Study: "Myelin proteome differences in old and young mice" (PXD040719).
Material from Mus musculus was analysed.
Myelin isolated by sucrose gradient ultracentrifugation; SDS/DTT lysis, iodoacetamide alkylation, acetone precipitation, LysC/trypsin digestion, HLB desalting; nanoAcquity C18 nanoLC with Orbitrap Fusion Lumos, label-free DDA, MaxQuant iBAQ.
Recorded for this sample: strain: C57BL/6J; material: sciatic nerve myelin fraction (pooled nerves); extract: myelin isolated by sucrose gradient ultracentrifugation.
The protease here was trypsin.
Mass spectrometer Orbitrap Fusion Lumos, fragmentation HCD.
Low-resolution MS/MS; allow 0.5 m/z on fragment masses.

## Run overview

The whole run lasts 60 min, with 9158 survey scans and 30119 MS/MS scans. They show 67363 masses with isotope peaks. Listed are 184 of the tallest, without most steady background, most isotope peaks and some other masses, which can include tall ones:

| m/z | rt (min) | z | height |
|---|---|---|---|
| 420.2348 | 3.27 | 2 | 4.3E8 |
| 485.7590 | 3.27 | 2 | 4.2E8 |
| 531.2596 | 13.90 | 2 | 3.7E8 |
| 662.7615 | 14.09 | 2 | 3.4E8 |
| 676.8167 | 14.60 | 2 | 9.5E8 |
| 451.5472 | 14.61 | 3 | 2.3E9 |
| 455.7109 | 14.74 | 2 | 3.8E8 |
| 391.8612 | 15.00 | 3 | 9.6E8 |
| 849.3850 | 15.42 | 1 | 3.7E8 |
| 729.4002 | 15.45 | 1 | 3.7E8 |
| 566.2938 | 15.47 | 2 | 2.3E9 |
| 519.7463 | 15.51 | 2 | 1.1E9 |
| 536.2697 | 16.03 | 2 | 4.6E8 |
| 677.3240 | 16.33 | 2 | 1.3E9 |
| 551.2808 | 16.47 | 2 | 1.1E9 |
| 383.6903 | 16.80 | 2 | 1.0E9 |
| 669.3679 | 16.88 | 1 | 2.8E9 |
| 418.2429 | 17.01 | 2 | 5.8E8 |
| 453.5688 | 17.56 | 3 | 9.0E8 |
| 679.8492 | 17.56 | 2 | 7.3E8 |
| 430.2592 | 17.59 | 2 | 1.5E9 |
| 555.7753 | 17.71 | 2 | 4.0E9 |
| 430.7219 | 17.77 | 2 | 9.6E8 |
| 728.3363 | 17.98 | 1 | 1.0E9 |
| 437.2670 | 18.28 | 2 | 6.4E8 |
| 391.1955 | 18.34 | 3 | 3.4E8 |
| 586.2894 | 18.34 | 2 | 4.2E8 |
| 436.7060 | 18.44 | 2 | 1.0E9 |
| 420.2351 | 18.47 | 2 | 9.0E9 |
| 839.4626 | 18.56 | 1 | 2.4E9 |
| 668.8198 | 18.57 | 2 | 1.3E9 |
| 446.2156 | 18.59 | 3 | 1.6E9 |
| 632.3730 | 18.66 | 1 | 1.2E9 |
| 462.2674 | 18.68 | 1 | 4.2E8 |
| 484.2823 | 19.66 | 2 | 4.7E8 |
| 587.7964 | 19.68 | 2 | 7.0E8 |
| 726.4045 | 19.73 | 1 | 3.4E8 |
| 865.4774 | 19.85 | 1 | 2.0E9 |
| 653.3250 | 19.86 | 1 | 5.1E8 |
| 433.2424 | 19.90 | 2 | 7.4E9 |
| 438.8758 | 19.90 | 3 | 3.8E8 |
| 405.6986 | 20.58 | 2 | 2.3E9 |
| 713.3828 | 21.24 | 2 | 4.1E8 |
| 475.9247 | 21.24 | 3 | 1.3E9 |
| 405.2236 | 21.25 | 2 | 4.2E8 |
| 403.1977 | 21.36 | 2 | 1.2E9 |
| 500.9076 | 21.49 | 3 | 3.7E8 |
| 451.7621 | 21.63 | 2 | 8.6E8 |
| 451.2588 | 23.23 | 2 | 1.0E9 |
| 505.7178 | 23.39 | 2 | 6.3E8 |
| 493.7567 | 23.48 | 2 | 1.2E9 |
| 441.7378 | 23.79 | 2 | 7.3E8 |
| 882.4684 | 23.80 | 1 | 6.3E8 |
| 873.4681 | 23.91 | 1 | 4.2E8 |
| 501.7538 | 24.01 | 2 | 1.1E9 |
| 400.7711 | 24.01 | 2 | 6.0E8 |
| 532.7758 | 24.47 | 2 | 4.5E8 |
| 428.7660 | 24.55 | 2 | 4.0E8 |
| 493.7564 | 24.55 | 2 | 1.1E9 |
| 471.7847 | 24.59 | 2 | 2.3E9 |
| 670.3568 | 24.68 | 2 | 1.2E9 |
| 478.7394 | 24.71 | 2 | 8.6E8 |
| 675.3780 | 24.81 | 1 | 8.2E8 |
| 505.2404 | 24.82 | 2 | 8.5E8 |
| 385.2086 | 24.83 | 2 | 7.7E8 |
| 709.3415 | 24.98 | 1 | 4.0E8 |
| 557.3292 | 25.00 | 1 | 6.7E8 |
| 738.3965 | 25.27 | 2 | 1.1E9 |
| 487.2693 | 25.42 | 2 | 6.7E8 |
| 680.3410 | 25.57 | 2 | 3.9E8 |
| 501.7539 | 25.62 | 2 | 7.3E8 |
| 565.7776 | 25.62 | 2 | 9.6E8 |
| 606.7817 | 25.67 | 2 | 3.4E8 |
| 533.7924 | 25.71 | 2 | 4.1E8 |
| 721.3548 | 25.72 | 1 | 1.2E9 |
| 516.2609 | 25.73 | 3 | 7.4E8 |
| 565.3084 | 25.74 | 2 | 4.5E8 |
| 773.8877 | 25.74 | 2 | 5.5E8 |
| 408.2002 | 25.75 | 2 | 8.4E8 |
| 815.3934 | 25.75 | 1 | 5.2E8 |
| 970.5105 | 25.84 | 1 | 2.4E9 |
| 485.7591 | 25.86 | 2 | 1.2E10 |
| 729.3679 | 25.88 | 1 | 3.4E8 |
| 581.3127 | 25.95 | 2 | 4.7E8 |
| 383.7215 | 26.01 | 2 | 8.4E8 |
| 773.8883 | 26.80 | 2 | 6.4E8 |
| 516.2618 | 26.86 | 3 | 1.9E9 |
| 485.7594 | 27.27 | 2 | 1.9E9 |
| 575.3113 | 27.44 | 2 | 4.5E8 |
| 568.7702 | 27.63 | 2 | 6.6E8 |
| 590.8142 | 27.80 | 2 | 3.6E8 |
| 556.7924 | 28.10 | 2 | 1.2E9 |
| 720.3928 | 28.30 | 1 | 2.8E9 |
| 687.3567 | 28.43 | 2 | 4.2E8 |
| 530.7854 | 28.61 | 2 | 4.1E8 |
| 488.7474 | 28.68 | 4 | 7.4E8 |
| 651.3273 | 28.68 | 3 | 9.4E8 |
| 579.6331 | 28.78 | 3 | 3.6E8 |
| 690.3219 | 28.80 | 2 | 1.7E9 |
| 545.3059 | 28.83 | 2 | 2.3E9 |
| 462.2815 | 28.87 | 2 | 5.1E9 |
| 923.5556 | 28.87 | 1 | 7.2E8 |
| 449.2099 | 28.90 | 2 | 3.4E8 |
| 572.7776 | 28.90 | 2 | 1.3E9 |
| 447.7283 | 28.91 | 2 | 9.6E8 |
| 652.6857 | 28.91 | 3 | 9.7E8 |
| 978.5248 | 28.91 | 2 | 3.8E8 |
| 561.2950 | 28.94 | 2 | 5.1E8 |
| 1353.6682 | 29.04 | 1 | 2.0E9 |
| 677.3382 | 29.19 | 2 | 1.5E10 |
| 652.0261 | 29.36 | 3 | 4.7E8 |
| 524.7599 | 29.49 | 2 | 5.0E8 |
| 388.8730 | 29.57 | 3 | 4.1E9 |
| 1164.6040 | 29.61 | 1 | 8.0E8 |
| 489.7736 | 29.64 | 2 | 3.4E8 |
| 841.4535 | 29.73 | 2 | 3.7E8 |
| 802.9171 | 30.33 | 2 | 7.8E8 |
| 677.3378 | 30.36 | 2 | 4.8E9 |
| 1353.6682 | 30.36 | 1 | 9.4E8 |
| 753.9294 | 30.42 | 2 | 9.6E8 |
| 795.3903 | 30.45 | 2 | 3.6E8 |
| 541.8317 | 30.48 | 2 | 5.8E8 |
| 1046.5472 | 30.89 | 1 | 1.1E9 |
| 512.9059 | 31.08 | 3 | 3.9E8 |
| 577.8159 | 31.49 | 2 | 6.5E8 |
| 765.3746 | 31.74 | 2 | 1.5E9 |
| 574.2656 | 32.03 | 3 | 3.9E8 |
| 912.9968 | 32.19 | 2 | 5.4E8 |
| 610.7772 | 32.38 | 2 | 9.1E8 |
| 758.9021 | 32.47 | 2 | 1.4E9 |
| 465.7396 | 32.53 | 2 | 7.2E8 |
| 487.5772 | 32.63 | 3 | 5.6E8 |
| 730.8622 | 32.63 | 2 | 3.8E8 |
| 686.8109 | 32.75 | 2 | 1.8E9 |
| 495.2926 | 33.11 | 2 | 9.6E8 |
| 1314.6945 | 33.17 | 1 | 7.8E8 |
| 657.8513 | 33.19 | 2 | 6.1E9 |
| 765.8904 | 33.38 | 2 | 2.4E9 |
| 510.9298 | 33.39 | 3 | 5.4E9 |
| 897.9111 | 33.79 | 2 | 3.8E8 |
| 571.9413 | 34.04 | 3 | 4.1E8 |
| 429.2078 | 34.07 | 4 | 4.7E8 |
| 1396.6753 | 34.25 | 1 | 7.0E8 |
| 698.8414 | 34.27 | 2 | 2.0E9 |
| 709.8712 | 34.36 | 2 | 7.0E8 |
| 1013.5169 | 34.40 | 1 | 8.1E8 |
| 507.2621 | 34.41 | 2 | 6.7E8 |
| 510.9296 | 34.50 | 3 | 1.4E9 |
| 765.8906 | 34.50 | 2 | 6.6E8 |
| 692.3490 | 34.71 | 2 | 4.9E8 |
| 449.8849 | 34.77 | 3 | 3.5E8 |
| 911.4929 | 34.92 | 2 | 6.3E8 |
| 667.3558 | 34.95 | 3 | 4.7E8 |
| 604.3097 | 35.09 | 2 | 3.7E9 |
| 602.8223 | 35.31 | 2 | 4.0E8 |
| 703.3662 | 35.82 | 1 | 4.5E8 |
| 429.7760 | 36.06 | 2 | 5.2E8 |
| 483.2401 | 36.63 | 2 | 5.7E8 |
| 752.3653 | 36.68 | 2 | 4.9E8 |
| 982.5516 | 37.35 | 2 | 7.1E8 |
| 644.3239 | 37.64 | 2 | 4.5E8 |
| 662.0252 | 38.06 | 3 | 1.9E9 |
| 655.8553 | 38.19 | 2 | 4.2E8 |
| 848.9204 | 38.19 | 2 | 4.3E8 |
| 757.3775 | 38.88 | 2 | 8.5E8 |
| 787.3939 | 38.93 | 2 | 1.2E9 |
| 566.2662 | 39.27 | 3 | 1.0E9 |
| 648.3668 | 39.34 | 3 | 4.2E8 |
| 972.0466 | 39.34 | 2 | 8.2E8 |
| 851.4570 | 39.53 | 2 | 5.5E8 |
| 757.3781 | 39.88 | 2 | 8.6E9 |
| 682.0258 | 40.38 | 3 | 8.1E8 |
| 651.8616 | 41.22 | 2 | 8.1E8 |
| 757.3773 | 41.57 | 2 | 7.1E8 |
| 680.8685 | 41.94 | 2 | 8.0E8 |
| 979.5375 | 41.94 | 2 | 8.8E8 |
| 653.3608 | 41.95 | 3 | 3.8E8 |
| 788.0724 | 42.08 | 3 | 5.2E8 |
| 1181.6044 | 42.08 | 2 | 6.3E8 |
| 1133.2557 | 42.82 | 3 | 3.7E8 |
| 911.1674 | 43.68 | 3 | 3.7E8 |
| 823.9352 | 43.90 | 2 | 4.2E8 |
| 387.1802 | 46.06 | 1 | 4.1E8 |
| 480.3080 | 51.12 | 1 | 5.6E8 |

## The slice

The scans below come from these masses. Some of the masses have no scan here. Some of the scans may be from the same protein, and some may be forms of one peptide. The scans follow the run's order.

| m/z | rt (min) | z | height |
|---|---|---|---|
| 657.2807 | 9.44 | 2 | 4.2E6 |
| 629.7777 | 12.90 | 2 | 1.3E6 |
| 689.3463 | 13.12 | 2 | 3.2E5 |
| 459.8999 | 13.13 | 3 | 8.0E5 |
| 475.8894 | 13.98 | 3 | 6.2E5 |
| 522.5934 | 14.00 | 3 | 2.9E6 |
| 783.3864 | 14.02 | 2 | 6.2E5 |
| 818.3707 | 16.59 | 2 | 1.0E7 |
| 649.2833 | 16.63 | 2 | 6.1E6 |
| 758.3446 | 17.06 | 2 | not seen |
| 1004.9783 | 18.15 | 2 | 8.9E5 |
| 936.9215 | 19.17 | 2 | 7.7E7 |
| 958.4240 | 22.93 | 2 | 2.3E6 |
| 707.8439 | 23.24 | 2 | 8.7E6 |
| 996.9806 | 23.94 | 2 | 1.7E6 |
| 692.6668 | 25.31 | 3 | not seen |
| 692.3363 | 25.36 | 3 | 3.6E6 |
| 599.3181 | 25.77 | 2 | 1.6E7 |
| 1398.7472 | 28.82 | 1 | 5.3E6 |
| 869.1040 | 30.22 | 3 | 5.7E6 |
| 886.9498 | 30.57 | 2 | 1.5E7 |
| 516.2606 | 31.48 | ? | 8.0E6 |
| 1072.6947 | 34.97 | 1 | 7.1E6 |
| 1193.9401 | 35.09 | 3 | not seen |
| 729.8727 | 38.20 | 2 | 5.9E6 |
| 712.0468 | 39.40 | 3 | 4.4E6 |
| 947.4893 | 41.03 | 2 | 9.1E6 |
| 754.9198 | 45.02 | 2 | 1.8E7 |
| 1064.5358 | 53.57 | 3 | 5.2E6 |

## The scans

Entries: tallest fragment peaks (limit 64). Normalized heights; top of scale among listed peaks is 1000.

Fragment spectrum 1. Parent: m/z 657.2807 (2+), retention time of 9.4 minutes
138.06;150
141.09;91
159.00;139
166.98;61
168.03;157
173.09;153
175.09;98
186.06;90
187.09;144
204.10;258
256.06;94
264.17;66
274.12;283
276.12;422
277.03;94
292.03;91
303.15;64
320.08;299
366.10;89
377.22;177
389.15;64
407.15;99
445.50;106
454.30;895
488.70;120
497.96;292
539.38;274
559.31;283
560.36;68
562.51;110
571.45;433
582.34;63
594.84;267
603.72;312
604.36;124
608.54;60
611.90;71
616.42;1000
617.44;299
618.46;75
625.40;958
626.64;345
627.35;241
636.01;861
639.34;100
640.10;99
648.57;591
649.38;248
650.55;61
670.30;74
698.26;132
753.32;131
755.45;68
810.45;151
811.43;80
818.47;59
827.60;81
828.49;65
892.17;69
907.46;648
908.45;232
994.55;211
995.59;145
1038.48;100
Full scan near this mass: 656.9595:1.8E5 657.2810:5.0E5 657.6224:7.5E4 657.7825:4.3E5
Interpreted peaks: 616.42 = y6 | 454.30 = y9 2+ | 907.46 = y9 | 648.57 = precursor-H2O 2+ | 571.45 = y11 2+ | 276.12 = y2 | 617.44 = y6 isotope | 320.08 = b2 | 497.96 = y10 2+ | 559.31 = y5 | 908.45 = y9 isotope | 994.55 = y10 | 377.22 = y7 2+ | 173.09 = b1 | 810.45 = y8 | 995.59 = y10 isotope | 698.26 = b6 | 753.32 = y7 | 1038.48 = b10 | 407.15 = b3 | 175.09 = y1 | 292.03 = a2 | 811.43 = y8 isotope | 670.30 = a6 | 560.36 = y5 isotope | 755.45 = b7 | 303.15 = b2-NH3 | 389.15 = b3-H2O
ID: [+43.0058]-EM[+15.9949]SPGHGPGETR [high]
Protein: Band 4.1-like protein 2 (Epb41l2, O70318)

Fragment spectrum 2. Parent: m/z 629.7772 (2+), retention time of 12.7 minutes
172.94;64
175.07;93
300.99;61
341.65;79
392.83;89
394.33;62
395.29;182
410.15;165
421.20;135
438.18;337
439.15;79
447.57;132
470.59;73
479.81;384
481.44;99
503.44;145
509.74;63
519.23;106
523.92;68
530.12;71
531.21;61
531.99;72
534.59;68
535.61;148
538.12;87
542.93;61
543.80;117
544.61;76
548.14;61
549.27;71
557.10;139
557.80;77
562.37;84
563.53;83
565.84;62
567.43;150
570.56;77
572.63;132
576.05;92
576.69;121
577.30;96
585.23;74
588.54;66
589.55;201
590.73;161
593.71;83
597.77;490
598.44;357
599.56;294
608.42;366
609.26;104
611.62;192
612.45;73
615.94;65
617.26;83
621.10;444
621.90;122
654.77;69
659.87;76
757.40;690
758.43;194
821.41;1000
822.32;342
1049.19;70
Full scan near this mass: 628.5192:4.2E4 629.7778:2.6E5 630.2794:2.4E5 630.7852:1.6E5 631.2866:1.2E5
Interpreted peaks: 821.41 = y7 | 621.10 = precursor-H2O 2+ | 479.81 = y8 2+ | 822.32 = y7 isotope | 438.18 = b3 | 410.15 = a3 | 421.20 = b3-NH3 | 543.80 = y9 2+ | 175.07 = y1 | 439.15 = b3 isotope | 172.94 = b1 | 300.99 = b2
ID: [+43.0058]-EQHPDM[+15.9949]SVTR [moderate]
Protein: Band 4.1-like protein 2 (Epb41l2, O70318), if the peptide is right

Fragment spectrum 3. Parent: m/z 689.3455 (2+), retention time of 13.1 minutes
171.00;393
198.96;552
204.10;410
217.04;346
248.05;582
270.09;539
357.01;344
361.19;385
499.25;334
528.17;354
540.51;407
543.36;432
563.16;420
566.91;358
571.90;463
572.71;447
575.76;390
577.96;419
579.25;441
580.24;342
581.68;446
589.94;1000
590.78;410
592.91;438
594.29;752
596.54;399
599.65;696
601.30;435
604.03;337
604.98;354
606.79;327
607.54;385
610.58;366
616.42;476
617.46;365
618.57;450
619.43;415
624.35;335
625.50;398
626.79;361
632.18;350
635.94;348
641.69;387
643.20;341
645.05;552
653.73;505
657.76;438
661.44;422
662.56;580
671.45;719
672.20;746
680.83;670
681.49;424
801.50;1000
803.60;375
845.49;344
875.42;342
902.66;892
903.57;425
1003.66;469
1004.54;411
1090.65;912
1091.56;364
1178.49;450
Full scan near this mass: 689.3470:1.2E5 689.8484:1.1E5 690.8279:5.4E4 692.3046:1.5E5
Interpreted peaks: 801.50 = y7 | 1090.65 = y10 | 902.66 = y8 | 680.83 = precursor-H2O 2+ | 248.05 = y2 | 1003.66 = y9 | 581.68 = y11 2+ | 903.57 = y8 isotope | 361.19 = y3 | 1091.56 = y10 isotope | 217.04 = b2
ID: ESASTTTTTHITK [very high]
Protein: Band 4.1-like protein 2 (Epb41l2, O70318)

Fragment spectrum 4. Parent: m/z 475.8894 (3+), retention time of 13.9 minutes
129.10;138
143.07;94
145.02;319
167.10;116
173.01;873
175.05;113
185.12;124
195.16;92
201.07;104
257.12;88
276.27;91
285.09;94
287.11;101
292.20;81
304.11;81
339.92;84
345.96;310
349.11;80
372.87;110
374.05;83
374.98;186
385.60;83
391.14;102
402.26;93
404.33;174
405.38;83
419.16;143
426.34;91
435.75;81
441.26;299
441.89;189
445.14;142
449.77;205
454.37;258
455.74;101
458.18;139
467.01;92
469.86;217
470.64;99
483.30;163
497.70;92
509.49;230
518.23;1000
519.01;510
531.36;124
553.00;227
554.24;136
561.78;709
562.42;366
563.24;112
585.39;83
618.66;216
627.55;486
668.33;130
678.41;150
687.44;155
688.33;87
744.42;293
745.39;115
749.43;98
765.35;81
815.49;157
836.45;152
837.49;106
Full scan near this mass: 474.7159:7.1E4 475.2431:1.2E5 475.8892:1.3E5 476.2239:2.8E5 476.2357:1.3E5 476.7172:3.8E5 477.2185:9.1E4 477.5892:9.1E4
Interpreted peaks: 518.23 = y10 2+ | 173.01 = b1 | 561.78 = y11 2+ | 627.55 = y12 2+ | 145.02 = a1 | 345.96 = y10 3+ | 441.26 = y8 2+ | 744.42 = y7 | 469.86 = y9 2+ | 404.33 = y3 | 687.44 = y6 | 836.45 = b8 | 745.39 = y7 isotope | 372.87 = y7 2+ | 391.14 = b3 | 688.33 = y6 isotope | 304.11 = b2
ID: [+43.0058]-EMSPGHGPGETRK [high]
Protein: Band 4.1-like protein 2 (Epb41l2, O70318)

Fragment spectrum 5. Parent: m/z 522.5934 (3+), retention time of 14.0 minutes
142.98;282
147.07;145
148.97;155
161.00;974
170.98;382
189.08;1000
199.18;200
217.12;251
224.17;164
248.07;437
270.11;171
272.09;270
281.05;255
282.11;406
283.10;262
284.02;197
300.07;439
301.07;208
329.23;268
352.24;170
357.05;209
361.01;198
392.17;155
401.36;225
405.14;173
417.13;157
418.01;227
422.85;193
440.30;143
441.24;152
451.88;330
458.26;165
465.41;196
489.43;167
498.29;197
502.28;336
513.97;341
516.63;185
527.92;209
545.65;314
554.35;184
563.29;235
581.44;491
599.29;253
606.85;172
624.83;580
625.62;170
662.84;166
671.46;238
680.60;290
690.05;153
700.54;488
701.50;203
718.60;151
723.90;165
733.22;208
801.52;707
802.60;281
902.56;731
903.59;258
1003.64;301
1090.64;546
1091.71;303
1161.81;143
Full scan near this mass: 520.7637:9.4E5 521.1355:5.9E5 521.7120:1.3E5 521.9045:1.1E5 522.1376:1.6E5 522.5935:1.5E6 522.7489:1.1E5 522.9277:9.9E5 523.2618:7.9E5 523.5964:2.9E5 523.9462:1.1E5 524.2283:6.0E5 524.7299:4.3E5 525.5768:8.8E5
Against scan 3, the neutral mass is about 188.08 Da heavier. Shared peaks include scan 3's y2, y7, y8, y9, y10 and y11 2+. Moved by the same mass: scan 3's b2 to 405.14 (b4 here).
Interpreted peaks: 189.08 = b2 | 902.56 = y8 | 801.52 = y7 | 624.83 = y12 2+ | 1090.64 = y10 | 581.44 = y11 2+ | 700.54 = y6 | 248.07 = y2 | 502.28 = y9 2+ | 451.88 = y8 2+ | 545.65 = y10 2+ | 1091.71 = y10 isotope | 1003.64 = y9 | 802.60 = y7 isotope | 903.59 = y8 isotope | 599.29 = y5 | 563.29 = b6 | 401.36 = y7 2+ | 733.22 = y14 2+ | 701.50 = y6 isotope | 498.29 = y4 | 516.63 = precursor-H2O 3+ | 405.14 = b4 | 458.26 = b5-H2O | 417.13 = y12 3+ | 147.07 = y1 | 1161.81 = y11
ID: TSESASTTTTTHITK [very high]
Protein: Band 4.1-like protein 2 (Epb41l2, O70318)

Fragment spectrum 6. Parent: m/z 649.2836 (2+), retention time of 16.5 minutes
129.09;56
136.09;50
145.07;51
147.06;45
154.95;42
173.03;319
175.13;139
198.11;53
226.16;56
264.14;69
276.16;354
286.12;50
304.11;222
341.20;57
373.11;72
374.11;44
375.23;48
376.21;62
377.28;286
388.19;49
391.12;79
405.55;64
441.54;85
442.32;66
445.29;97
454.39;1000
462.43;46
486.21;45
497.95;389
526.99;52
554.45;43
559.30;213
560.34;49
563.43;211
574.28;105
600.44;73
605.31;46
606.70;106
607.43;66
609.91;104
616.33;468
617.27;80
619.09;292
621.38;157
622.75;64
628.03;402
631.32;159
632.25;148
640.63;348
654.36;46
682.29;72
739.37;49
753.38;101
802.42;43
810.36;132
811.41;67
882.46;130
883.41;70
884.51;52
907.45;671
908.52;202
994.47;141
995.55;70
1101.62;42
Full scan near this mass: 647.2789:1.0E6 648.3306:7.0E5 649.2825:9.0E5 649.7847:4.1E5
Compared with scan 1, the neutral mass is about 15.99 Da lighter. Shared peaks include that scan's y6, y7, y7 2+, y8, y9, y9 2+, y10 and y10 2+. Moved by the same mass, divided by the ion's charge: scan 1's b2 to 304.11, b3 to 391.12, b6 to 682.29, b7 to 739.37, y11 2+ to 563.43.
Interpreted peaks: 454.39 = y9 2+ | 907.45 = y9 | 616.33 = y6 | 497.95 = y10 2+ | 276.16 = y2 | 640.63 = precursor-H2O 2+ | 173.03 = b1 | 377.28 = y7 2+ | 304.11 = b2 | 559.30 = y5 | 563.43 = y11 2+ | 908.52 = y9 isotope | 994.47 = y10 | 175.13 = y1 | 810.36 = y8 | 753.38 = y7 | 445.29 = y4-NH3 or y9-H2O 2+ | 617.27 = y6 isotope | 391.12 = b3 | 682.29 = b6 | 373.11 = b3-H2O | 995.55 = y10 isotope | 811.41 = y8 isotope | 145.07 = a1 | 286.12 = b2-H2O | 560.34 = y5 isotope | 388.19 = y3-NH3 | 739.37 = b7 | 654.36 = a6
ID: [+43.0058]-EMSPGHGPGETR [high]
Protein: Band 4.1-like protein 2 (Epb41l2, O70318)

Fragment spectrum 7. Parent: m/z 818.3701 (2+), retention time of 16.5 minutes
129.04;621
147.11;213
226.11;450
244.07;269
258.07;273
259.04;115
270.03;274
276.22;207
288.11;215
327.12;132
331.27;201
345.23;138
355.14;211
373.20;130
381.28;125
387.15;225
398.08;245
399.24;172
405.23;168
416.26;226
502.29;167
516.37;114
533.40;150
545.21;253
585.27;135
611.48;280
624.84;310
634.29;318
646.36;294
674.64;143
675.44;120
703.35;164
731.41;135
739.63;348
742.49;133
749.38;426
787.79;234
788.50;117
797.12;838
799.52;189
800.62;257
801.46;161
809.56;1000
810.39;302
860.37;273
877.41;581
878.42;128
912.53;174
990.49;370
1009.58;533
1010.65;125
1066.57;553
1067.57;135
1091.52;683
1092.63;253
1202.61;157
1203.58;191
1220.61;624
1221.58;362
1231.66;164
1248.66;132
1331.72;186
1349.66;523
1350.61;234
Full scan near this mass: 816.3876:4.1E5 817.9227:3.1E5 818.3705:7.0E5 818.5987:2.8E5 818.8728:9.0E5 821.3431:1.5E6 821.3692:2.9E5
Interpreted peaks: 809.56 = precursor-H2O 2+ | 1091.52 = y9 | 1220.61 = y10 | 129.04 = y1-H2O | 877.41 = y7 | 1349.66 = y11 | 749.38 = y6 | 990.49 = y8 | 1221.58 = y10 isotope | 739.63 = y12 2+ | 634.29 = y5 | 646.36 = b5 | 860.37 = y7-NH3 | 545.21 = b4 | 1092.63 = y9 isotope | 1350.61 = y11 isotope | 416.26 = b3 | 387.15 = y3-H2O | 147.11 = y1 | 276.22 = y2 | 1203.58 = y10-NH3 or a10 | 405.23 = y3 | 1231.66 = b10 | 1202.61 = y10-H2O | 533.40 = y4 | 731.41 = a6 or y6-H2O | 878.42 = y7 isotope
ID: [+43.0058]-DKEETIQDTQEEK [moderate]
Protein: Band 4.1-like protein 2 (Epb41l2, O70318), if the peptide is right

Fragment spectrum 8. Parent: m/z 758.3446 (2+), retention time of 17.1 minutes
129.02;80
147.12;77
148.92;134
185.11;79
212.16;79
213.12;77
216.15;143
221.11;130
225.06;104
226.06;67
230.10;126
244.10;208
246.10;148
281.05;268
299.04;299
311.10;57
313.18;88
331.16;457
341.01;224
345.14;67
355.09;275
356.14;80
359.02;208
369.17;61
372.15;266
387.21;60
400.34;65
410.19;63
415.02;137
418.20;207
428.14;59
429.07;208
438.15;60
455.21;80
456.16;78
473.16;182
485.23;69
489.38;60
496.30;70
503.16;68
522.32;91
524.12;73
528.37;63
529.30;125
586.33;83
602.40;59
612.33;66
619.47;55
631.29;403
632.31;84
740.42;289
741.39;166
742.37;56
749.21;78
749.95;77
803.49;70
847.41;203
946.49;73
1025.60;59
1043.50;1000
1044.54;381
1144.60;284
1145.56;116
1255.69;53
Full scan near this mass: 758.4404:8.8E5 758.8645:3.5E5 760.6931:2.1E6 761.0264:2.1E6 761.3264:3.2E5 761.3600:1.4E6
Interpreted peaks: 1043.50 = y9 | 631.29 = y5 | 1044.54 = y9 isotope | 1144.60 = y10 | 355.09 = b3-NH3 | 372.15 = b3 | 244.10 = b2 | 847.41 = y7 | 473.16 = b4 | 216.15 = a2 | 1145.56 = y10 isotope | 522.32 = y9 2+ | 632.31 = y5 isotope | 356.14 = b3-NH3 isotope | 455.21 = b4-H2O | 129.02 = y1-H2O | 147.12 = y1 | 946.49 = y8 | 387.21 = y3-H2O | 1025.60 = y9-H2O | 1255.69 = y11-NH3
ID: NEQTPVSEPEEEK [very high]
Protein: Band 4.1-like protein 2 (Epb41l2, O70318)

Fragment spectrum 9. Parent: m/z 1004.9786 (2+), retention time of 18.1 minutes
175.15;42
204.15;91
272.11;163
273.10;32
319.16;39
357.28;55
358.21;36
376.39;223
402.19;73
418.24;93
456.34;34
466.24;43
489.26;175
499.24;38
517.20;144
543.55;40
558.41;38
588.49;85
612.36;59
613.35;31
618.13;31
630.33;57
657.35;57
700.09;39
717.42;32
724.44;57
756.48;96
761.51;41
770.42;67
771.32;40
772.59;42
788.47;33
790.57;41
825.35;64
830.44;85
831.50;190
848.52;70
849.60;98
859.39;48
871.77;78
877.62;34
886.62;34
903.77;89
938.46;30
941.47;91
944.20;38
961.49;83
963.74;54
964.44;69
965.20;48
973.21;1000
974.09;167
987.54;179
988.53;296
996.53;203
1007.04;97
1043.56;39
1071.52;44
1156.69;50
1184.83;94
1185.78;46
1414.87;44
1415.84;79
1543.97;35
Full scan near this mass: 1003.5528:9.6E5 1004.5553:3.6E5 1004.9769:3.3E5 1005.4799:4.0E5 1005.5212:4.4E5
Interpreted peaks: 756.48 = b7 | 1184.83 = b11 | 204.15 = y2 | 903.77 = b16 2+ | 825.35 = y7 | 724.44 = y6 | 357.28 = b3 | 1156.69 = a11 | 1185.78 = b11 isotope | 1071.52 = b10 | 1414.87 = b13 | 466.24 = y4 | 1043.56 = a10 | 319.16 = y3 | 1543.97 = b14 | 456.34 = b4 | 938.46 = y8
ID: RAEVGKDESVITEEM[+15.9949]N[+0.9840]GK [high]
Protein: Band 4.1-like protein 2 (Epb41l2, O70318)

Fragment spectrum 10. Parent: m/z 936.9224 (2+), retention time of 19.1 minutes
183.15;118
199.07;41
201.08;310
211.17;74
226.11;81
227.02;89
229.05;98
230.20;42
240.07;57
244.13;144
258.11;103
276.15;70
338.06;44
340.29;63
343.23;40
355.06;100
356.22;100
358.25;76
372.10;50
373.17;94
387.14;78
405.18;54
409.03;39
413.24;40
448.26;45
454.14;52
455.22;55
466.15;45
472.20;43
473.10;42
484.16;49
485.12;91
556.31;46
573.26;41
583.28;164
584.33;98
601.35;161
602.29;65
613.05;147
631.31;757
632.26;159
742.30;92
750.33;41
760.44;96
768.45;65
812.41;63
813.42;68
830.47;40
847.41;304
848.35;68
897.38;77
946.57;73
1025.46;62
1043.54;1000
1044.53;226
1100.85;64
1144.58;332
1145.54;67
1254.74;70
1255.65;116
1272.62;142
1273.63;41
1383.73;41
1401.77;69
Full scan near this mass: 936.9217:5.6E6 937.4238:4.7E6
Against scan 8, this peptide measures about 357.16 Da heavier. Shared peaks include that scan's y5, y7, y8, y9 and y10. Shifted by that mass: scan 8's b2 to 601.35 (b5 here).
Interpreted peaks: 1043.54 = y9 | 631.31 = y5 | 1144.58 = y10 | 201.08 = a2 | 847.41 = y7 | 1044.53 = y9 isotope | 583.28 = b5-H2O | 601.35 = b5 | 632.26 = y5 isotope | 1272.62 = y11 | 1255.65 = y11-NH3 | 258.11 = y2-H2O | 229.05 = b2 | 760.44 = y6 | 742.30 = y6-H2O | 387.14 = y3-H2O | 358.25 = b3 | 211.17 = b2-H2O | 946.57 = y8 | 276.15 = y2 | 1254.74 = y11-H2O | 1401.77 = y12 | 813.42 = b7-NH3 | 848.35 = y7 isotope | 1145.54 = y10 isotope | 602.29 = b5 isotope | 340.29 = b3-H2O | 812.41 = b7-H2O | 1025.46 = y9-H2O | 455.22 = b4-NH3 | 405.18 = y3 | 454.14 = b4-H2O | 472.20 = b4 | 1273.63 = y11 isotope | 573.26 = a5 | 1383.73 = y12-H2O
ID: EVENEQTPVSEPEEEK [very high]
Protein: Band 4.1-like protein 2 (Epb41l2, O70318)

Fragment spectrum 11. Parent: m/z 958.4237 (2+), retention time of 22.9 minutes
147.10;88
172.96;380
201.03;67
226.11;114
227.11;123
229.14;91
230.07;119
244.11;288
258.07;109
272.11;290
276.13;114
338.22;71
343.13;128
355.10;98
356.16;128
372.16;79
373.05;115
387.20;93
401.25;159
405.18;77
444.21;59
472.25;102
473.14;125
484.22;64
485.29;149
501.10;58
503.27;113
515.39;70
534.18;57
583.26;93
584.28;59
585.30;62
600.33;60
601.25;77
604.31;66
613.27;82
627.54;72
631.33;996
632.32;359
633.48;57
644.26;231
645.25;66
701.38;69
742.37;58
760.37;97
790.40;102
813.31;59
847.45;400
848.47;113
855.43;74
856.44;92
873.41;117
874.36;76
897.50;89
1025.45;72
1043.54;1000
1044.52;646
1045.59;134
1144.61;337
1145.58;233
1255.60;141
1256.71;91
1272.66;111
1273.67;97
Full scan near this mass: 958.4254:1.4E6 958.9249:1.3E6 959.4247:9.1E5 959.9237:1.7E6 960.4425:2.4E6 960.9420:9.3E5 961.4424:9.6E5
Against scan 10, the neutral mass is about 43.00 Da heavier. Shared peaks include that scan's y2, y3, y5, y6, y7, y9, y10 and y11. Shifted by that mass: scan 10's b2 to 272.11, b3 to 401.25, b4 to 515.39, b5 to 644.26.
Interpreted peaks: 1043.54 = y9 | 631.33 = y5 | 1044.52 = y9 isotope | 847.45 = y7 | 172.96 = b1 | 632.32 = y5 isotope | 1144.61 = y10 | 272.11 = b2 | 244.11 = a2 | 1145.58 = y10 isotope | 644.26 = b5 | 401.25 = b3 | 1255.60 = y11-NH3 | 873.41 = b7 | 276.13 = y2 | 848.47 = y7 isotope | 1272.66 = y11 | 1273.67 = y11 isotope | 760.37 = y6 | 387.20 = y3-H2O | 856.44 = b7-NH3 | 1256.71 = y11-NH3 isotope | 147.10 = y1 | 613.27 = y5-H2O | 405.18 = y3 | 874.36 = b7 isotope | 855.43 = b7-H2O | 1025.45 = y9-H2O | 515.39 = b4 | 701.38 = y12 2+ | 645.25 = b5 isotope | 742.37 = y6-H2O | 534.18 = y4
ID: [+43.0058]-EVENEQTPVSEPEEEK [high]
Protein: Band 4.1-like protein 2 (Epb41l2, O70318)

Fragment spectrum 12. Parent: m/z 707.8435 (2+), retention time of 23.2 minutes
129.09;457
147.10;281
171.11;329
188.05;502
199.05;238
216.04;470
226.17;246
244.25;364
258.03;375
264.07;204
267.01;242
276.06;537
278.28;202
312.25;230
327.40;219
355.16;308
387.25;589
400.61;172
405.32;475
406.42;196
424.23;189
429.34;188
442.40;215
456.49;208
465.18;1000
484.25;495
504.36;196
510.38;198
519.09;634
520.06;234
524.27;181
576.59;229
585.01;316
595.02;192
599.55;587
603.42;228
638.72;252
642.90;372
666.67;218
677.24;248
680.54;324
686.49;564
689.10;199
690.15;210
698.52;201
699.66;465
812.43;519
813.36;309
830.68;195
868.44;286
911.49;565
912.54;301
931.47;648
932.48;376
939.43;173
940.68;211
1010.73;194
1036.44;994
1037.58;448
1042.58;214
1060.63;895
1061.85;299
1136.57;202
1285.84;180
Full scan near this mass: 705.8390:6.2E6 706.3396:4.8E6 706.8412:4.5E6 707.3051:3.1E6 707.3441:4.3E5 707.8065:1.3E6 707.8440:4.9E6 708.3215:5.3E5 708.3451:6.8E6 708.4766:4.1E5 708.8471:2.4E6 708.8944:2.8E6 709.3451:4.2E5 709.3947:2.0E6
Interpreted peaks: 1060.63 = y9 | 931.47 = y8 | 599.55 = y10 2+ | 911.49 = b8 | 812.43 = b7 | 484.25 = b4 | 405.32 = y3 | 129.09 = y1-H2O | 932.48 = y8 isotope | 642.90 = y11 2+ | 813.36 = b7 isotope | 355.16 = b3 | 912.54 = b8 isotope | 147.10 = y1 | 603.42 = y5 | 1042.58 = y9-H2O | 456.49 = b8 2+ | 698.52 = b6 | 504.36 = y4
ID: [+43.0058]-SSHETLNVVEEK [high]
Protein: Band 4.1-like protein 2 (Epb41l2, O70318)

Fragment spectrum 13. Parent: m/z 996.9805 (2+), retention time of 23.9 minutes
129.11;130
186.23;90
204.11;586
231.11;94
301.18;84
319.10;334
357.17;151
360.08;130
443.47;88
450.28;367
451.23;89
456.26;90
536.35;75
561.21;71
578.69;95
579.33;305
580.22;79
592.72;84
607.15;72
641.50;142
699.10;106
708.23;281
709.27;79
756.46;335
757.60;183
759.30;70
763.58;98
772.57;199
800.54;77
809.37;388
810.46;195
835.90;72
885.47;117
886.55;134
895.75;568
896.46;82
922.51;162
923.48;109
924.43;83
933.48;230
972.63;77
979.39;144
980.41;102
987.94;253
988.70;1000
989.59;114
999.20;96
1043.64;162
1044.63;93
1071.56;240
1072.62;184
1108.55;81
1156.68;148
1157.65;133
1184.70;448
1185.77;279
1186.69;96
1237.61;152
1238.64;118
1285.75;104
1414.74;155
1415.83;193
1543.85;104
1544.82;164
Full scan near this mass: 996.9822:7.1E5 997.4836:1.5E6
Compared with scan 9, the neutral mass is about 16.00 Da lighter. Recurring here: that scan's b4, b7, b10, b11, b13, b14, y2 and y3. Moved by the same mass, divided by the ion's charge: scan 9's b16 2+ to 895.75, y4 to 450.28, y6 to 708.23, y7 to 809.37, y8 to 922.51.
Interpreted peaks: 204.11 = y2 | 895.75 = b16 2+ | 1184.70 = b11 | 809.37 = y7 | 450.28 = y4 | 756.46 = b7 | 319.10 = y3 | 579.33 = y5 | 708.23 = y6 | 1185.77 = b11 isotope | 987.94 = precursor-H2O 2+ | 1071.56 = b10 | 772.57 = b14 2+ | 810.46 = y7 isotope | 1072.62 = b10 isotope | 757.60 = b7 isotope | 922.51 = y8 | 1414.74 = b13 | 1237.61 = y11 | 357.17 = b3 | 1156.68 = a11 | 641.50 = b6 | 129.11 = a1 or y1-H2O | 1238.64 = y11 isotope | 885.47 = b8 | 923.48 = y8 isotope | 1285.75 = b12 | 1543.85 = b14 | 456.26 = b4 | 186.23 = y2-H2O | 451.23 = y4 isotope | 301.18 = y3-H2O | 1108.55 = y10 | 580.22 = y5 isotope | 709.27 = y6 isotope | 972.63 = b9 | 536.35 = b10 2+ | 561.21 = y5-H2O
ID: RAEVGKDESVITEEMN[+0.9840]GK [very high]
Protein: Band 4.1-like protein 2 (Epb41l2, O70318)

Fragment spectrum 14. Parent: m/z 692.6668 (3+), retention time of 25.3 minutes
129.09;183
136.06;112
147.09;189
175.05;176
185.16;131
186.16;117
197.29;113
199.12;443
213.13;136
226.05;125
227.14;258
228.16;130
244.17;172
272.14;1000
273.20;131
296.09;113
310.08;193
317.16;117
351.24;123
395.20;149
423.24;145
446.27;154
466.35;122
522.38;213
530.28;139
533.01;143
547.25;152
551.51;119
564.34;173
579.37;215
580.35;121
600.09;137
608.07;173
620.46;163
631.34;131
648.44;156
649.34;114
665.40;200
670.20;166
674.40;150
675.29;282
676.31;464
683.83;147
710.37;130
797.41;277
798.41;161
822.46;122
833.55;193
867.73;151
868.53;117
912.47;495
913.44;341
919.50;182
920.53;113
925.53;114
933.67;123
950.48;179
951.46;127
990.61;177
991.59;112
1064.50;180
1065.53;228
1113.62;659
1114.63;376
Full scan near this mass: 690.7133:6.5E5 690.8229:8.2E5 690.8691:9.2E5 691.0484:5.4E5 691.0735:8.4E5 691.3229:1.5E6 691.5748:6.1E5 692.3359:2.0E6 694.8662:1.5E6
Interpreted peaks: 912.47 = y8 | 199.12 = a2 | 913.44 = y8 isotope | 797.41 = y7 | 227.14 = b2 | 1065.53 = b9 | 665.40 = a6 | 147.09 = y1 | 129.09 = y1-H2O | 950.48 = b8 | 564.34 = b5 | 798.41 = y7 isotope | 446.27 = y4 | 547.25 = y5 | 530.28 = y5-NH3 | 631.34 = b11-H2O 2+ | 710.37 = y6 | 951.46 = b8 isotope | 822.46 = b7 | 317.16 = y3 | 925.53 = y16 2+ | 136.06 = immonium Y
ID: LLEAHEEQN[+0.9840]VDSYTEAVK [low]; LLEAHEEQ[+0.9840]NVDSYTEAVK [low]; LLEAHEEQNVDSYTEAVK selected as M+1 [very low]
Protein: Alpha-soluble NSF attachment protein (Napa, Q9DB05)

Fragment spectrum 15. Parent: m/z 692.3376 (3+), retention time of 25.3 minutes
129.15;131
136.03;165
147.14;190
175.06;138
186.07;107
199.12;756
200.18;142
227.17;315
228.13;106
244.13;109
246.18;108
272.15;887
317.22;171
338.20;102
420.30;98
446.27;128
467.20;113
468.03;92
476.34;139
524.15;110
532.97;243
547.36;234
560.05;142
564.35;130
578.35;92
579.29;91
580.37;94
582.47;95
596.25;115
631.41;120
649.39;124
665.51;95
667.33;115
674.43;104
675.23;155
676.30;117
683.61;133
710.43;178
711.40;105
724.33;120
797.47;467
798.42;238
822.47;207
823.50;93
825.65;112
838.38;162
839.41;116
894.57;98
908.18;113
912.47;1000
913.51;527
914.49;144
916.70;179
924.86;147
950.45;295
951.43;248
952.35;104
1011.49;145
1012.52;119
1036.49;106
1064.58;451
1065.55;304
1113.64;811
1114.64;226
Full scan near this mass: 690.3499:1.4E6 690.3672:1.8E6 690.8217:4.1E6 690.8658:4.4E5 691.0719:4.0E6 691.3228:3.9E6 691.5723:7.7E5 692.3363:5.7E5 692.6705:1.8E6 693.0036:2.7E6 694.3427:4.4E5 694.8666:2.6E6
Interpreted peaks: 912.47 = y8 | 199.12 = a2 | 913.51 = y8 isotope | 797.47 = y7 | 1064.58 = b9 | 227.17 = b2 | 1065.55 = b9 isotope | 950.45 = b8 | 532.97 = b9 2+ | 798.42 = y7 isotope | 547.36 = y5 | 822.47 = b7 | 147.14 = y1 | 710.43 = y6 | 317.22 = y3 | 136.03 = immonium Y | 924.86 = y16 2+ | 1011.49 = y9 | 129.15 = y1-H2O | 564.35 = b5 | 446.27 = y4 | 1012.52 = y9 isotope | 246.18 = y2 | 711.40 = y6 isotope | 674.43 = b12-H2O 2+ | 338.20 = b3-H2O | 582.47 = b10 2+ | 823.50 = b7 isotope
ID: LLEAHEEQNVDSYTEAVK [very high]
Protein: Alpha-soluble NSF attachment protein (Napa, Q9DB05)

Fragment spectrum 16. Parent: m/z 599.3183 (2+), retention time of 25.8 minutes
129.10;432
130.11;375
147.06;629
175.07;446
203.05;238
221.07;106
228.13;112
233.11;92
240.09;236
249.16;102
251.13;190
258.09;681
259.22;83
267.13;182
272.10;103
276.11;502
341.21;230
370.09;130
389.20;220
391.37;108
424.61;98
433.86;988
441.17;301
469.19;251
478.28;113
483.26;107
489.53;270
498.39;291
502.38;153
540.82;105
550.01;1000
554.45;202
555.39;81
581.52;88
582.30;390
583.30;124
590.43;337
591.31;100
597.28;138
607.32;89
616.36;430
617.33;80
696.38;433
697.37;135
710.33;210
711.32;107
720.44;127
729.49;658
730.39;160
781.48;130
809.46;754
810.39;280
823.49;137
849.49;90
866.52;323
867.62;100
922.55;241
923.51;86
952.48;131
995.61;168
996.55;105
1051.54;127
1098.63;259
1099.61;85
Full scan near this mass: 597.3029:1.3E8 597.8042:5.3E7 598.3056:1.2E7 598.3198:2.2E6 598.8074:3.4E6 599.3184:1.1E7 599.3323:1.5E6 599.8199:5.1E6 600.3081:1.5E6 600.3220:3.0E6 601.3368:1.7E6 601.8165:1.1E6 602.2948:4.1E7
Interpreted peaks: 550.01 = y9 2+ | 433.86 = y7 2+ | 809.46 = b7 | 729.49 = y6 | 147.06 = y1 | 276.11 = y2 | 175.07 = a2 | 696.38 = b6 | 129.10 = y1-H2O | 616.36 = y5 | 582.30 = b5 | 590.43 = precursor-H2O 2+ | 866.52 = y7 | 441.17 = a4 | 498.39 = y8 2+ | 810.39 = b7 isotope | 1098.63 = y9 | 469.19 = b4 | 922.55 = b8 | 203.05 = b2 | 389.20 = y3 | 995.61 = y8 | 730.39 = y6 isotope | 502.38 = y4 | 697.37 = b6 isotope | 1051.54 = b9 | 583.30 = b5 isotope | 996.55 = y8 isotope | 867.62 = y7 isotope | 849.49 = y7-NH3 | 923.51 = b8 isotope | 1099.61 = y9 isotope | 617.33 = y5 isotope
ID: VCEHLNLLEK [very high]
Protein: Band 4.1-like protein 2 (Epb41l2, O70318) (or a close relative)

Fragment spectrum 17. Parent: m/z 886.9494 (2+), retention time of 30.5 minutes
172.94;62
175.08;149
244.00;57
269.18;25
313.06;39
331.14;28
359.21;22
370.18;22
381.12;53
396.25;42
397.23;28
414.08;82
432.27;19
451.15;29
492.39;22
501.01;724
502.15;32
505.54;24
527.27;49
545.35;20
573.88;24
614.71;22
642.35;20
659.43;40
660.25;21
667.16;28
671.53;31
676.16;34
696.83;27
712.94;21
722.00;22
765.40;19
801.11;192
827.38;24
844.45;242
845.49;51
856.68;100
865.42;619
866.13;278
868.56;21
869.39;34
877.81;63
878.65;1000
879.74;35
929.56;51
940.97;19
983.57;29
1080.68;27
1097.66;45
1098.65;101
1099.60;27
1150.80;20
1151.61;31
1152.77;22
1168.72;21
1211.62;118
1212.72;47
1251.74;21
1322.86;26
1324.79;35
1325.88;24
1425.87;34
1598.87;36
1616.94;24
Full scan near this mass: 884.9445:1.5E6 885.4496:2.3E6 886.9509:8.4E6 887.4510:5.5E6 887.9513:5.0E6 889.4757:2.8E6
Interpreted peaks: 501.01 = y8 2+ | 844.45 = y7 | 801.11 = y14 2+ | 175.08 = y1 | 1211.62 = y10-NH3 | 1098.65 = y9-NH3 | 414.08 = b4-H2O or y7-H2O 2+ | 172.94 = b1 | 244.00 = b2 | 929.56 = b8 | 845.49 = y7 isotope | 527.27 = b5-H2O | 1212.72 = y10-NH3 isotope | 659.43 = y5-NH3 | 313.06 = b3-H2O | 1598.87 = b14 | 1324.79 = y11-NH3 | 1425.87 = y12-NH3 | 676.16 = y5 | 671.53 = y11 2+ | 983.57 = y8-NH3 | 451.15 = y3 | 331.14 = b3 | 1099.60 = y9-NH3 isotope | 1080.68 = b10-NH3 | 1322.86 = b12 | 827.38 = y7-NH3 | 1325.88 = y11-NH3 isotope | 722.00 = y12 2+ | 660.25 = y5-NH3 isotope | 545.35 = b5 | 432.27 = b4
ID: [+43.0058]-EASTLIDRPAPQFER [high]
Protein: Band 4.1-like protein 2 (Epb41l2, O70318)

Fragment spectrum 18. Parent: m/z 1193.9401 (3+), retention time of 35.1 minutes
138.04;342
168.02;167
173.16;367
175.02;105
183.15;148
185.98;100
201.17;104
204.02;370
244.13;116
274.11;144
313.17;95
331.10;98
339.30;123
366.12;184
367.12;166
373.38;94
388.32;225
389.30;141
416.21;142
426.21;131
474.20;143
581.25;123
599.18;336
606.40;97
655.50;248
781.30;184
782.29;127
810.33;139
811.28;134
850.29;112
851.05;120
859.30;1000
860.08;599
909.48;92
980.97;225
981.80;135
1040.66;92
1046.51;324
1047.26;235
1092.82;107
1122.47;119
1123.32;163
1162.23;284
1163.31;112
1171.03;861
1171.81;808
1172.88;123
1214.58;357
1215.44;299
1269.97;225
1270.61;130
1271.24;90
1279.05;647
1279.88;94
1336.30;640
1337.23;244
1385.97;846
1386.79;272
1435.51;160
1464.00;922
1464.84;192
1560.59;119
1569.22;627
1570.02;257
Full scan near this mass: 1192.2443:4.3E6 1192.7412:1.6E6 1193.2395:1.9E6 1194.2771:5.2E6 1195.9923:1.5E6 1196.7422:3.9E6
Interpreted peaks: 1464.00 = y29 2+ | 1171.03 = y23 2+ | 1385.97 = y27 2+ | 1279.05 = y25 2+ | 1336.30 = y26 2+ | 1569.22 = y31 2+ | 173.16 = a2 | 1214.58 = y24 2+ | 599.18 = y10 2+ | 1046.51 = y31 3+ | 1162.23 = y23-H2O 2+ | 388.32 = y3 | 980.97 = y19 2+ or b21 2+ | 781.30 = y23 3+ | 1435.51 = y28 2+ | 183.15 = b2-H2O | 474.20 = y8 2+ | 416.21 = a5 | 810.33 = b9 or y24 3+ | 426.21 = b5-H2O | 1122.47 = y22 2+ | 175.02 = y1 | 201.17 = b2 | 331.10 = y2 | 313.17 = y2-H2O | 373.38 = y6 2+ or b4 | 909.48 = b10
ID: SLDGAPIGVVDQSPPGEGSVPGPGVISYTTIQ[+0.9840]DGRR [high]
Protein: Band 4.1-like protein 2 (Epb41l2, O70318)

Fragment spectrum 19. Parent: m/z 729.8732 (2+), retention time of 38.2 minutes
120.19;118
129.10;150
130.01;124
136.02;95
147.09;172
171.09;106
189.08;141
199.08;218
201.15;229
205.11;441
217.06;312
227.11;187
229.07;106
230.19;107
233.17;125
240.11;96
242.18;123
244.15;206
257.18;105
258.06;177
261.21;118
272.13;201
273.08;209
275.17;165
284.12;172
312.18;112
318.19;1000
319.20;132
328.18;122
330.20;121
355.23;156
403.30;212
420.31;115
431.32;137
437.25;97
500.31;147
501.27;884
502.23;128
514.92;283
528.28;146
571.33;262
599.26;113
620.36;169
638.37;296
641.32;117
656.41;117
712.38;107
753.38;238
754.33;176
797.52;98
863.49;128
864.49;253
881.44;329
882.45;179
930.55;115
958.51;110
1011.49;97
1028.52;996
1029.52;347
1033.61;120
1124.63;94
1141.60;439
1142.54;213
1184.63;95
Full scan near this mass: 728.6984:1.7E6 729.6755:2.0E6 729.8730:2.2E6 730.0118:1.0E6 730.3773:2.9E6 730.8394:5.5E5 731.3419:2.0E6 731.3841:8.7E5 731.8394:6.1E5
Interpreted peaks: 318.19 = b3 | 1028.52 = y8 | 501.27 = y4 | 205.11 = b2 | 1141.60 = y9 | 1029.52 = y8 isotope | 881.44 = y7 | 638.37 = y5 | 514.92 = y8 2+ | 571.33 = y9 2+ | 753.38 = y6 | 1142.54 = y9 isotope | 403.30 = a4 | 882.45 = y7 isotope | 147.09 = y1 | 620.36 = y5-H2O | 275.17 = y2 | 129.10 = y1-H2O | 431.32 = b4 | 502.23 = y4 isotope | 656.41 = y11 2+ | 930.55 = a8 | 958.51 = b8 | 257.18 = y2-H2O | 1011.49 = y8-NH3 | 1184.63 = b10
ID: FGLLFQDHPEQK [very high]
Protein: Band 4.1-like protein 2 (Epb41l2, O70318)

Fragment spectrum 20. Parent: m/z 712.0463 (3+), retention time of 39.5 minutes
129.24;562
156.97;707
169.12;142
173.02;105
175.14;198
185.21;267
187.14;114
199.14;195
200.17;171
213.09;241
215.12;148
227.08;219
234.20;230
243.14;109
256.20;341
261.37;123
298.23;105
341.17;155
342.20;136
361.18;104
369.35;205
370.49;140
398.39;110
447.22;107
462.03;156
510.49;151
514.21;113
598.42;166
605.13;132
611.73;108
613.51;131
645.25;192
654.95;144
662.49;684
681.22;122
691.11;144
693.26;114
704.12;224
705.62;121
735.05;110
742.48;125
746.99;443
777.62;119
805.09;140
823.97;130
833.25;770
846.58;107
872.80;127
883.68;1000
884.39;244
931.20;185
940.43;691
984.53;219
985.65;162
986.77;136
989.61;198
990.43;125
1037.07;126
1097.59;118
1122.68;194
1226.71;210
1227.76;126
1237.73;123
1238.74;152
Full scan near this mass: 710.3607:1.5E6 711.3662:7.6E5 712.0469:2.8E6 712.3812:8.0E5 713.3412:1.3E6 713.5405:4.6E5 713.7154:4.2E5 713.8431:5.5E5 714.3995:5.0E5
Interpreted peaks: 883.68 = y17 2+ | 833.25 = y16 2+ | 156.97 = b1 | 940.43 = y18 2+ | 129.24 = a1 | 746.99 = y14 2+ | 256.20 = b2 | 369.35 = b3 | 989.61 = y19 2+ | 175.14 = y1 | 1122.68 = y10 | 742.48 = y7 | 1237.73 = y11
ID: [+43.0058]-IVITGDAALDHDQALAQAIR [high]
Protein: Band 4.1-like protein 2 (Epb41l2, O70318)

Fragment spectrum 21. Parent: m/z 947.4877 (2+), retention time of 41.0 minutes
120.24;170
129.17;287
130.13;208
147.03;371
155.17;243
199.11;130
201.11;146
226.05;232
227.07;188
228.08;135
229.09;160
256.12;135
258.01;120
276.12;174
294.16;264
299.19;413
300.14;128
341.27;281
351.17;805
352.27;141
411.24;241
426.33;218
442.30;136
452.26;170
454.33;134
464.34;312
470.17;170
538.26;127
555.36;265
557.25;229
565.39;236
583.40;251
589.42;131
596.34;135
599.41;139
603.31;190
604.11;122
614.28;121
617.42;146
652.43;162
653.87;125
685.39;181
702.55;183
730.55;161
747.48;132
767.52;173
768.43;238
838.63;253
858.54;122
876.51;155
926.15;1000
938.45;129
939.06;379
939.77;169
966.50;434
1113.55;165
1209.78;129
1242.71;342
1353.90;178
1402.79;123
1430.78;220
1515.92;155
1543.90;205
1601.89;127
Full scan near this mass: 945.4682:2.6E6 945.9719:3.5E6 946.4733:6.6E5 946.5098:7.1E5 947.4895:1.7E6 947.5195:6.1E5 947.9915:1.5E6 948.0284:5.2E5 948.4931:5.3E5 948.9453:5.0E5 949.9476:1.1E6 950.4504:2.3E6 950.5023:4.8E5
Interpreted peaks: 351.17 = y3 | 966.50 = b8 | 299.19 = b2 | 147.03 = y1 | 1242.71 = b10 | 464.34 = y4 | 129.17 = y1-H2O | 294.16 = y2 | 838.63 = b7 | 565.39 = y5 | 1430.78 = b12 | 1543.90 = b13 | 276.12 = y2-H2O | 120.24 = immonium F | 1113.55 = b9 | 652.43 = y6 | 876.51 = y15 2+ | 352.27 = y3 isotope | 596.34 = b5 | 938.45 = precursor-H2O 2+ | 1402.79 = a12
ID: [+43.0058]-VRPAELEQFESTIGFK [low]
Protein: Band 4.1-like protein 2 (Epb41l2, O70318), if the peptide is right

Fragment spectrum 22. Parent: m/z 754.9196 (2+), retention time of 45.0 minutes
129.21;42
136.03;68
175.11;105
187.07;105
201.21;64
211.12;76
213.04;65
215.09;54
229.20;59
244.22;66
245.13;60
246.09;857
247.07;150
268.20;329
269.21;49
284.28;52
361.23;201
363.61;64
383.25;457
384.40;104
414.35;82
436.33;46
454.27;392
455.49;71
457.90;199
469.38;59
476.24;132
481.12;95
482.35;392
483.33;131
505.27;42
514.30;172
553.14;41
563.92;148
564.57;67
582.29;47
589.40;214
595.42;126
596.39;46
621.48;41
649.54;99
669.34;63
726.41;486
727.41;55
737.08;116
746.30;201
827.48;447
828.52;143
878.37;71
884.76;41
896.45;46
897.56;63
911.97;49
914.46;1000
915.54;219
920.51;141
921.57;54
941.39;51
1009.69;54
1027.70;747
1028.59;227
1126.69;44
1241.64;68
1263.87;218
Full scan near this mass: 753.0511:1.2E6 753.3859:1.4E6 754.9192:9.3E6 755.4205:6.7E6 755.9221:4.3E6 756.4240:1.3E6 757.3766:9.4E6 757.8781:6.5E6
Interpreted peaks: 914.46 = y8 | 1027.70 = y9 | 827.48 = y7 | 482.35 = b4 | 454.27 = a4 | 1028.59 = y9 isotope | 915.54 = y8 isotope | 746.30 = precursor-H2O 2+ | 457.90 = y8 2+ | 828.52 = y7 isotope | 483.33 = y4 | 595.42 = b5 | 414.35 = y7 2+ | 244.22 = b2 | 596.39 = b5 isotope | 896.45 = y8-H2O | 129.21 = a1
ID: RSHTLSRSTTHLI [high]
Protein: Protein ECT2 (Ect2, Q07139)

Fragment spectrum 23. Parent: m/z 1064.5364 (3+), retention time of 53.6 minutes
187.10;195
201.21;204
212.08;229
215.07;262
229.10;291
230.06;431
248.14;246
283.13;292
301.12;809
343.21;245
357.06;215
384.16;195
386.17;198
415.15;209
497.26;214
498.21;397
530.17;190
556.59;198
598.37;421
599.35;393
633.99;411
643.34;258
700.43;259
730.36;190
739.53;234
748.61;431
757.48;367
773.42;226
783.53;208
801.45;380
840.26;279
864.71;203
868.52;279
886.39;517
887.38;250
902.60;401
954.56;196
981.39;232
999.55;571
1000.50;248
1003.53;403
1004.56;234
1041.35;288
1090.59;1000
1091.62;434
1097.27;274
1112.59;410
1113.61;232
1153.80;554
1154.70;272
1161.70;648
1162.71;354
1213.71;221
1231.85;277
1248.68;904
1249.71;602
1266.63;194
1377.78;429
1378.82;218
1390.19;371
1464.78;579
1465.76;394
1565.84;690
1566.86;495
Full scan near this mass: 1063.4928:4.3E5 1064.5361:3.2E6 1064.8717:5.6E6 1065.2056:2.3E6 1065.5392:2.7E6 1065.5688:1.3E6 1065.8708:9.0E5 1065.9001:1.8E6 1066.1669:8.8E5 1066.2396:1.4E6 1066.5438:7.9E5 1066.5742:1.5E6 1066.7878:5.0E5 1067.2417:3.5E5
Compared with scan 5, this peptide measures about 1625.83 Da heavier. The peaks in common include scan 5's y4, y5, y6, y7, y8, y9, y10 and y11.
Interpreted peaks: 1090.59 = y10 | 1248.68 = y12 | 1565.84 = y15 | 1161.70 = y11 | 1249.71 = y12 isotope | 1464.78 = y14 | 999.55 = b12 | 1153.80 = y22 2+ | 886.39 = b11 | 1566.86 = y15 isotope | 1091.62 = y10 isotope | 748.61 = b17-H2O 2+ | 1377.78 = y13 | 1112.59 = b13 | 1003.53 = y9 | 902.60 = y8 | 498.21 = y4 | 1465.76 = y14 isotope | 599.35 = y5 | 801.45 = y7 | 1390.19 = y28 2+ | 757.48 = b17 2+ | 1162.71 = y11 isotope | 229.10 = b2 | 840.26 = y16 2+ | 1231.85 = y24 2+ | 1097.27 = y21 2+ | 700.43 = y6 | 643.34 = b8 | 887.38 = b11 isotope | 1000.50 = b12 isotope | 248.14 = y2 | 343.21 = b4 | 1004.56 = y9 isotope | 1113.61 = b13 isotope | 1213.71 = b14 | 1378.82 = y13 isotope | 783.53 = y15 2+ or y7-H2O | 201.21 = a2 | 864.71 = b19 2+ | 954.56 = y18 2+ | 1266.63 = b15-H2O | 730.36 = b9
ID: IDGGAGGDSGVLLTAQTITSESASTTTTTHITK [very high]
Protein: Band 4.1-like protein 2 (Epb41l2, O70318)

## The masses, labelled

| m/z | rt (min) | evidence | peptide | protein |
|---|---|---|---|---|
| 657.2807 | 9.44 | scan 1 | [+43.0058]-EM[+15.9949]SPGHGPGETR | Epb41l2 |
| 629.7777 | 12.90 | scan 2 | [+43.0058]-EQHPDM[+15.9949]SVTR (uncertain) | Epb41l2, if the peptide is right |
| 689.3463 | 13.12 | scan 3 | ESASTTTTTHITK | Epb41l2 |
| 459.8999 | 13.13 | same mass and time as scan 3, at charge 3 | ESASTTTTTHITK | Epb41l2 |
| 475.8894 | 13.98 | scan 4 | [+43.0058]-EMSPGHGPGETRK | Epb41l2 |
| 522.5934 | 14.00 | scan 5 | TSESASTTTTTHITK | Epb41l2 |
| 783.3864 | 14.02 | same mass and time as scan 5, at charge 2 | TSESASTTTTTHITK | Epb41l2 |
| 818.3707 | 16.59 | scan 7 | [+43.0058]-DKEETIQDTQEEK (uncertain) | Epb41l2, if the peptide is right |
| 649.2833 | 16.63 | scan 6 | [+43.0058]-EMSPGHGPGETR | Epb41l2 |
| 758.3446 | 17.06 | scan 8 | NEQTPVSEPEEEK | Epb41l2 |
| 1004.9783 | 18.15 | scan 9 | RAEVGKDESVITEEM[+15.9949]N[+0.9840]GK | Epb41l2 |
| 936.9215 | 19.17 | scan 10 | EVENEQTPVSEPEEEK | Epb41l2 |
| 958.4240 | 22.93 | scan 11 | [+43.0058]-EVENEQTPVSEPEEEK | Epb41l2 |
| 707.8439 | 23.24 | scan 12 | [+43.0058]-SSHETLNVVEEK | Epb41l2 |
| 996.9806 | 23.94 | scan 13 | RAEVGKDESVITEEMN[+0.9840]GK | Epb41l2 |
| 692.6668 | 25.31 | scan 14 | LLEAHEEQN[+0.9840]VDSYTEAVK (modification uncertain) | Napa |
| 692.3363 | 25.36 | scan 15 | LLEAHEEQNVDSYTEAVK | Napa |
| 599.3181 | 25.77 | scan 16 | VCEHLNLLEK | Epb41l2 (or a close relative) |
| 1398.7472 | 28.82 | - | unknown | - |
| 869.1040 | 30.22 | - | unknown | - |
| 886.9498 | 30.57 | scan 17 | [+43.0058]-EASTLIDRPAPQFER | Epb41l2 |
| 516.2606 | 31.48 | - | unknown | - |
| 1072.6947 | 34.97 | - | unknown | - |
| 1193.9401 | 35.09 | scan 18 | SLDGAPIGVVDQSPPGEGSVPGPGVISYTTIQ[+0.9840]DGRR | Epb41l2 |
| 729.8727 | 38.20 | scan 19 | FGLLFQDHPEQK | Epb41l2 |
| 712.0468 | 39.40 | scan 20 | [+43.0058]-IVITGDAALDHDQALAQAIR | Epb41l2 |
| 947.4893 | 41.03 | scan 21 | [+43.0058]-VRPAELEQFESTIGFK (uncertain) | Epb41l2, if the peptide is right |
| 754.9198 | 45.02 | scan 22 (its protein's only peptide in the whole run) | RSHTLSRSTTHLI | Ect2 (rests on one peptide) |
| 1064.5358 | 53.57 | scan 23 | IDGGAGGDSGVLLTAQTITSESASTTTTTHITK | Epb41l2 |

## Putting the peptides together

- Scans 1, 3, 4, 5, 6, 8, 9, 10, 11, 12, 13, 16, 17, 18, 19, 20 and 23: 14 peptides of Band 4.1-like protein 2 (Epb41l2, O70318). These scans cover residues 29-44, 240-249, 252-263, 520-534, 543-578, 665-676, 678-708, 894-926 and 941-960 of its 988 residues. 1 of the peptides could also come from a close relative. Scans 2, 7 and 21 may belong here too.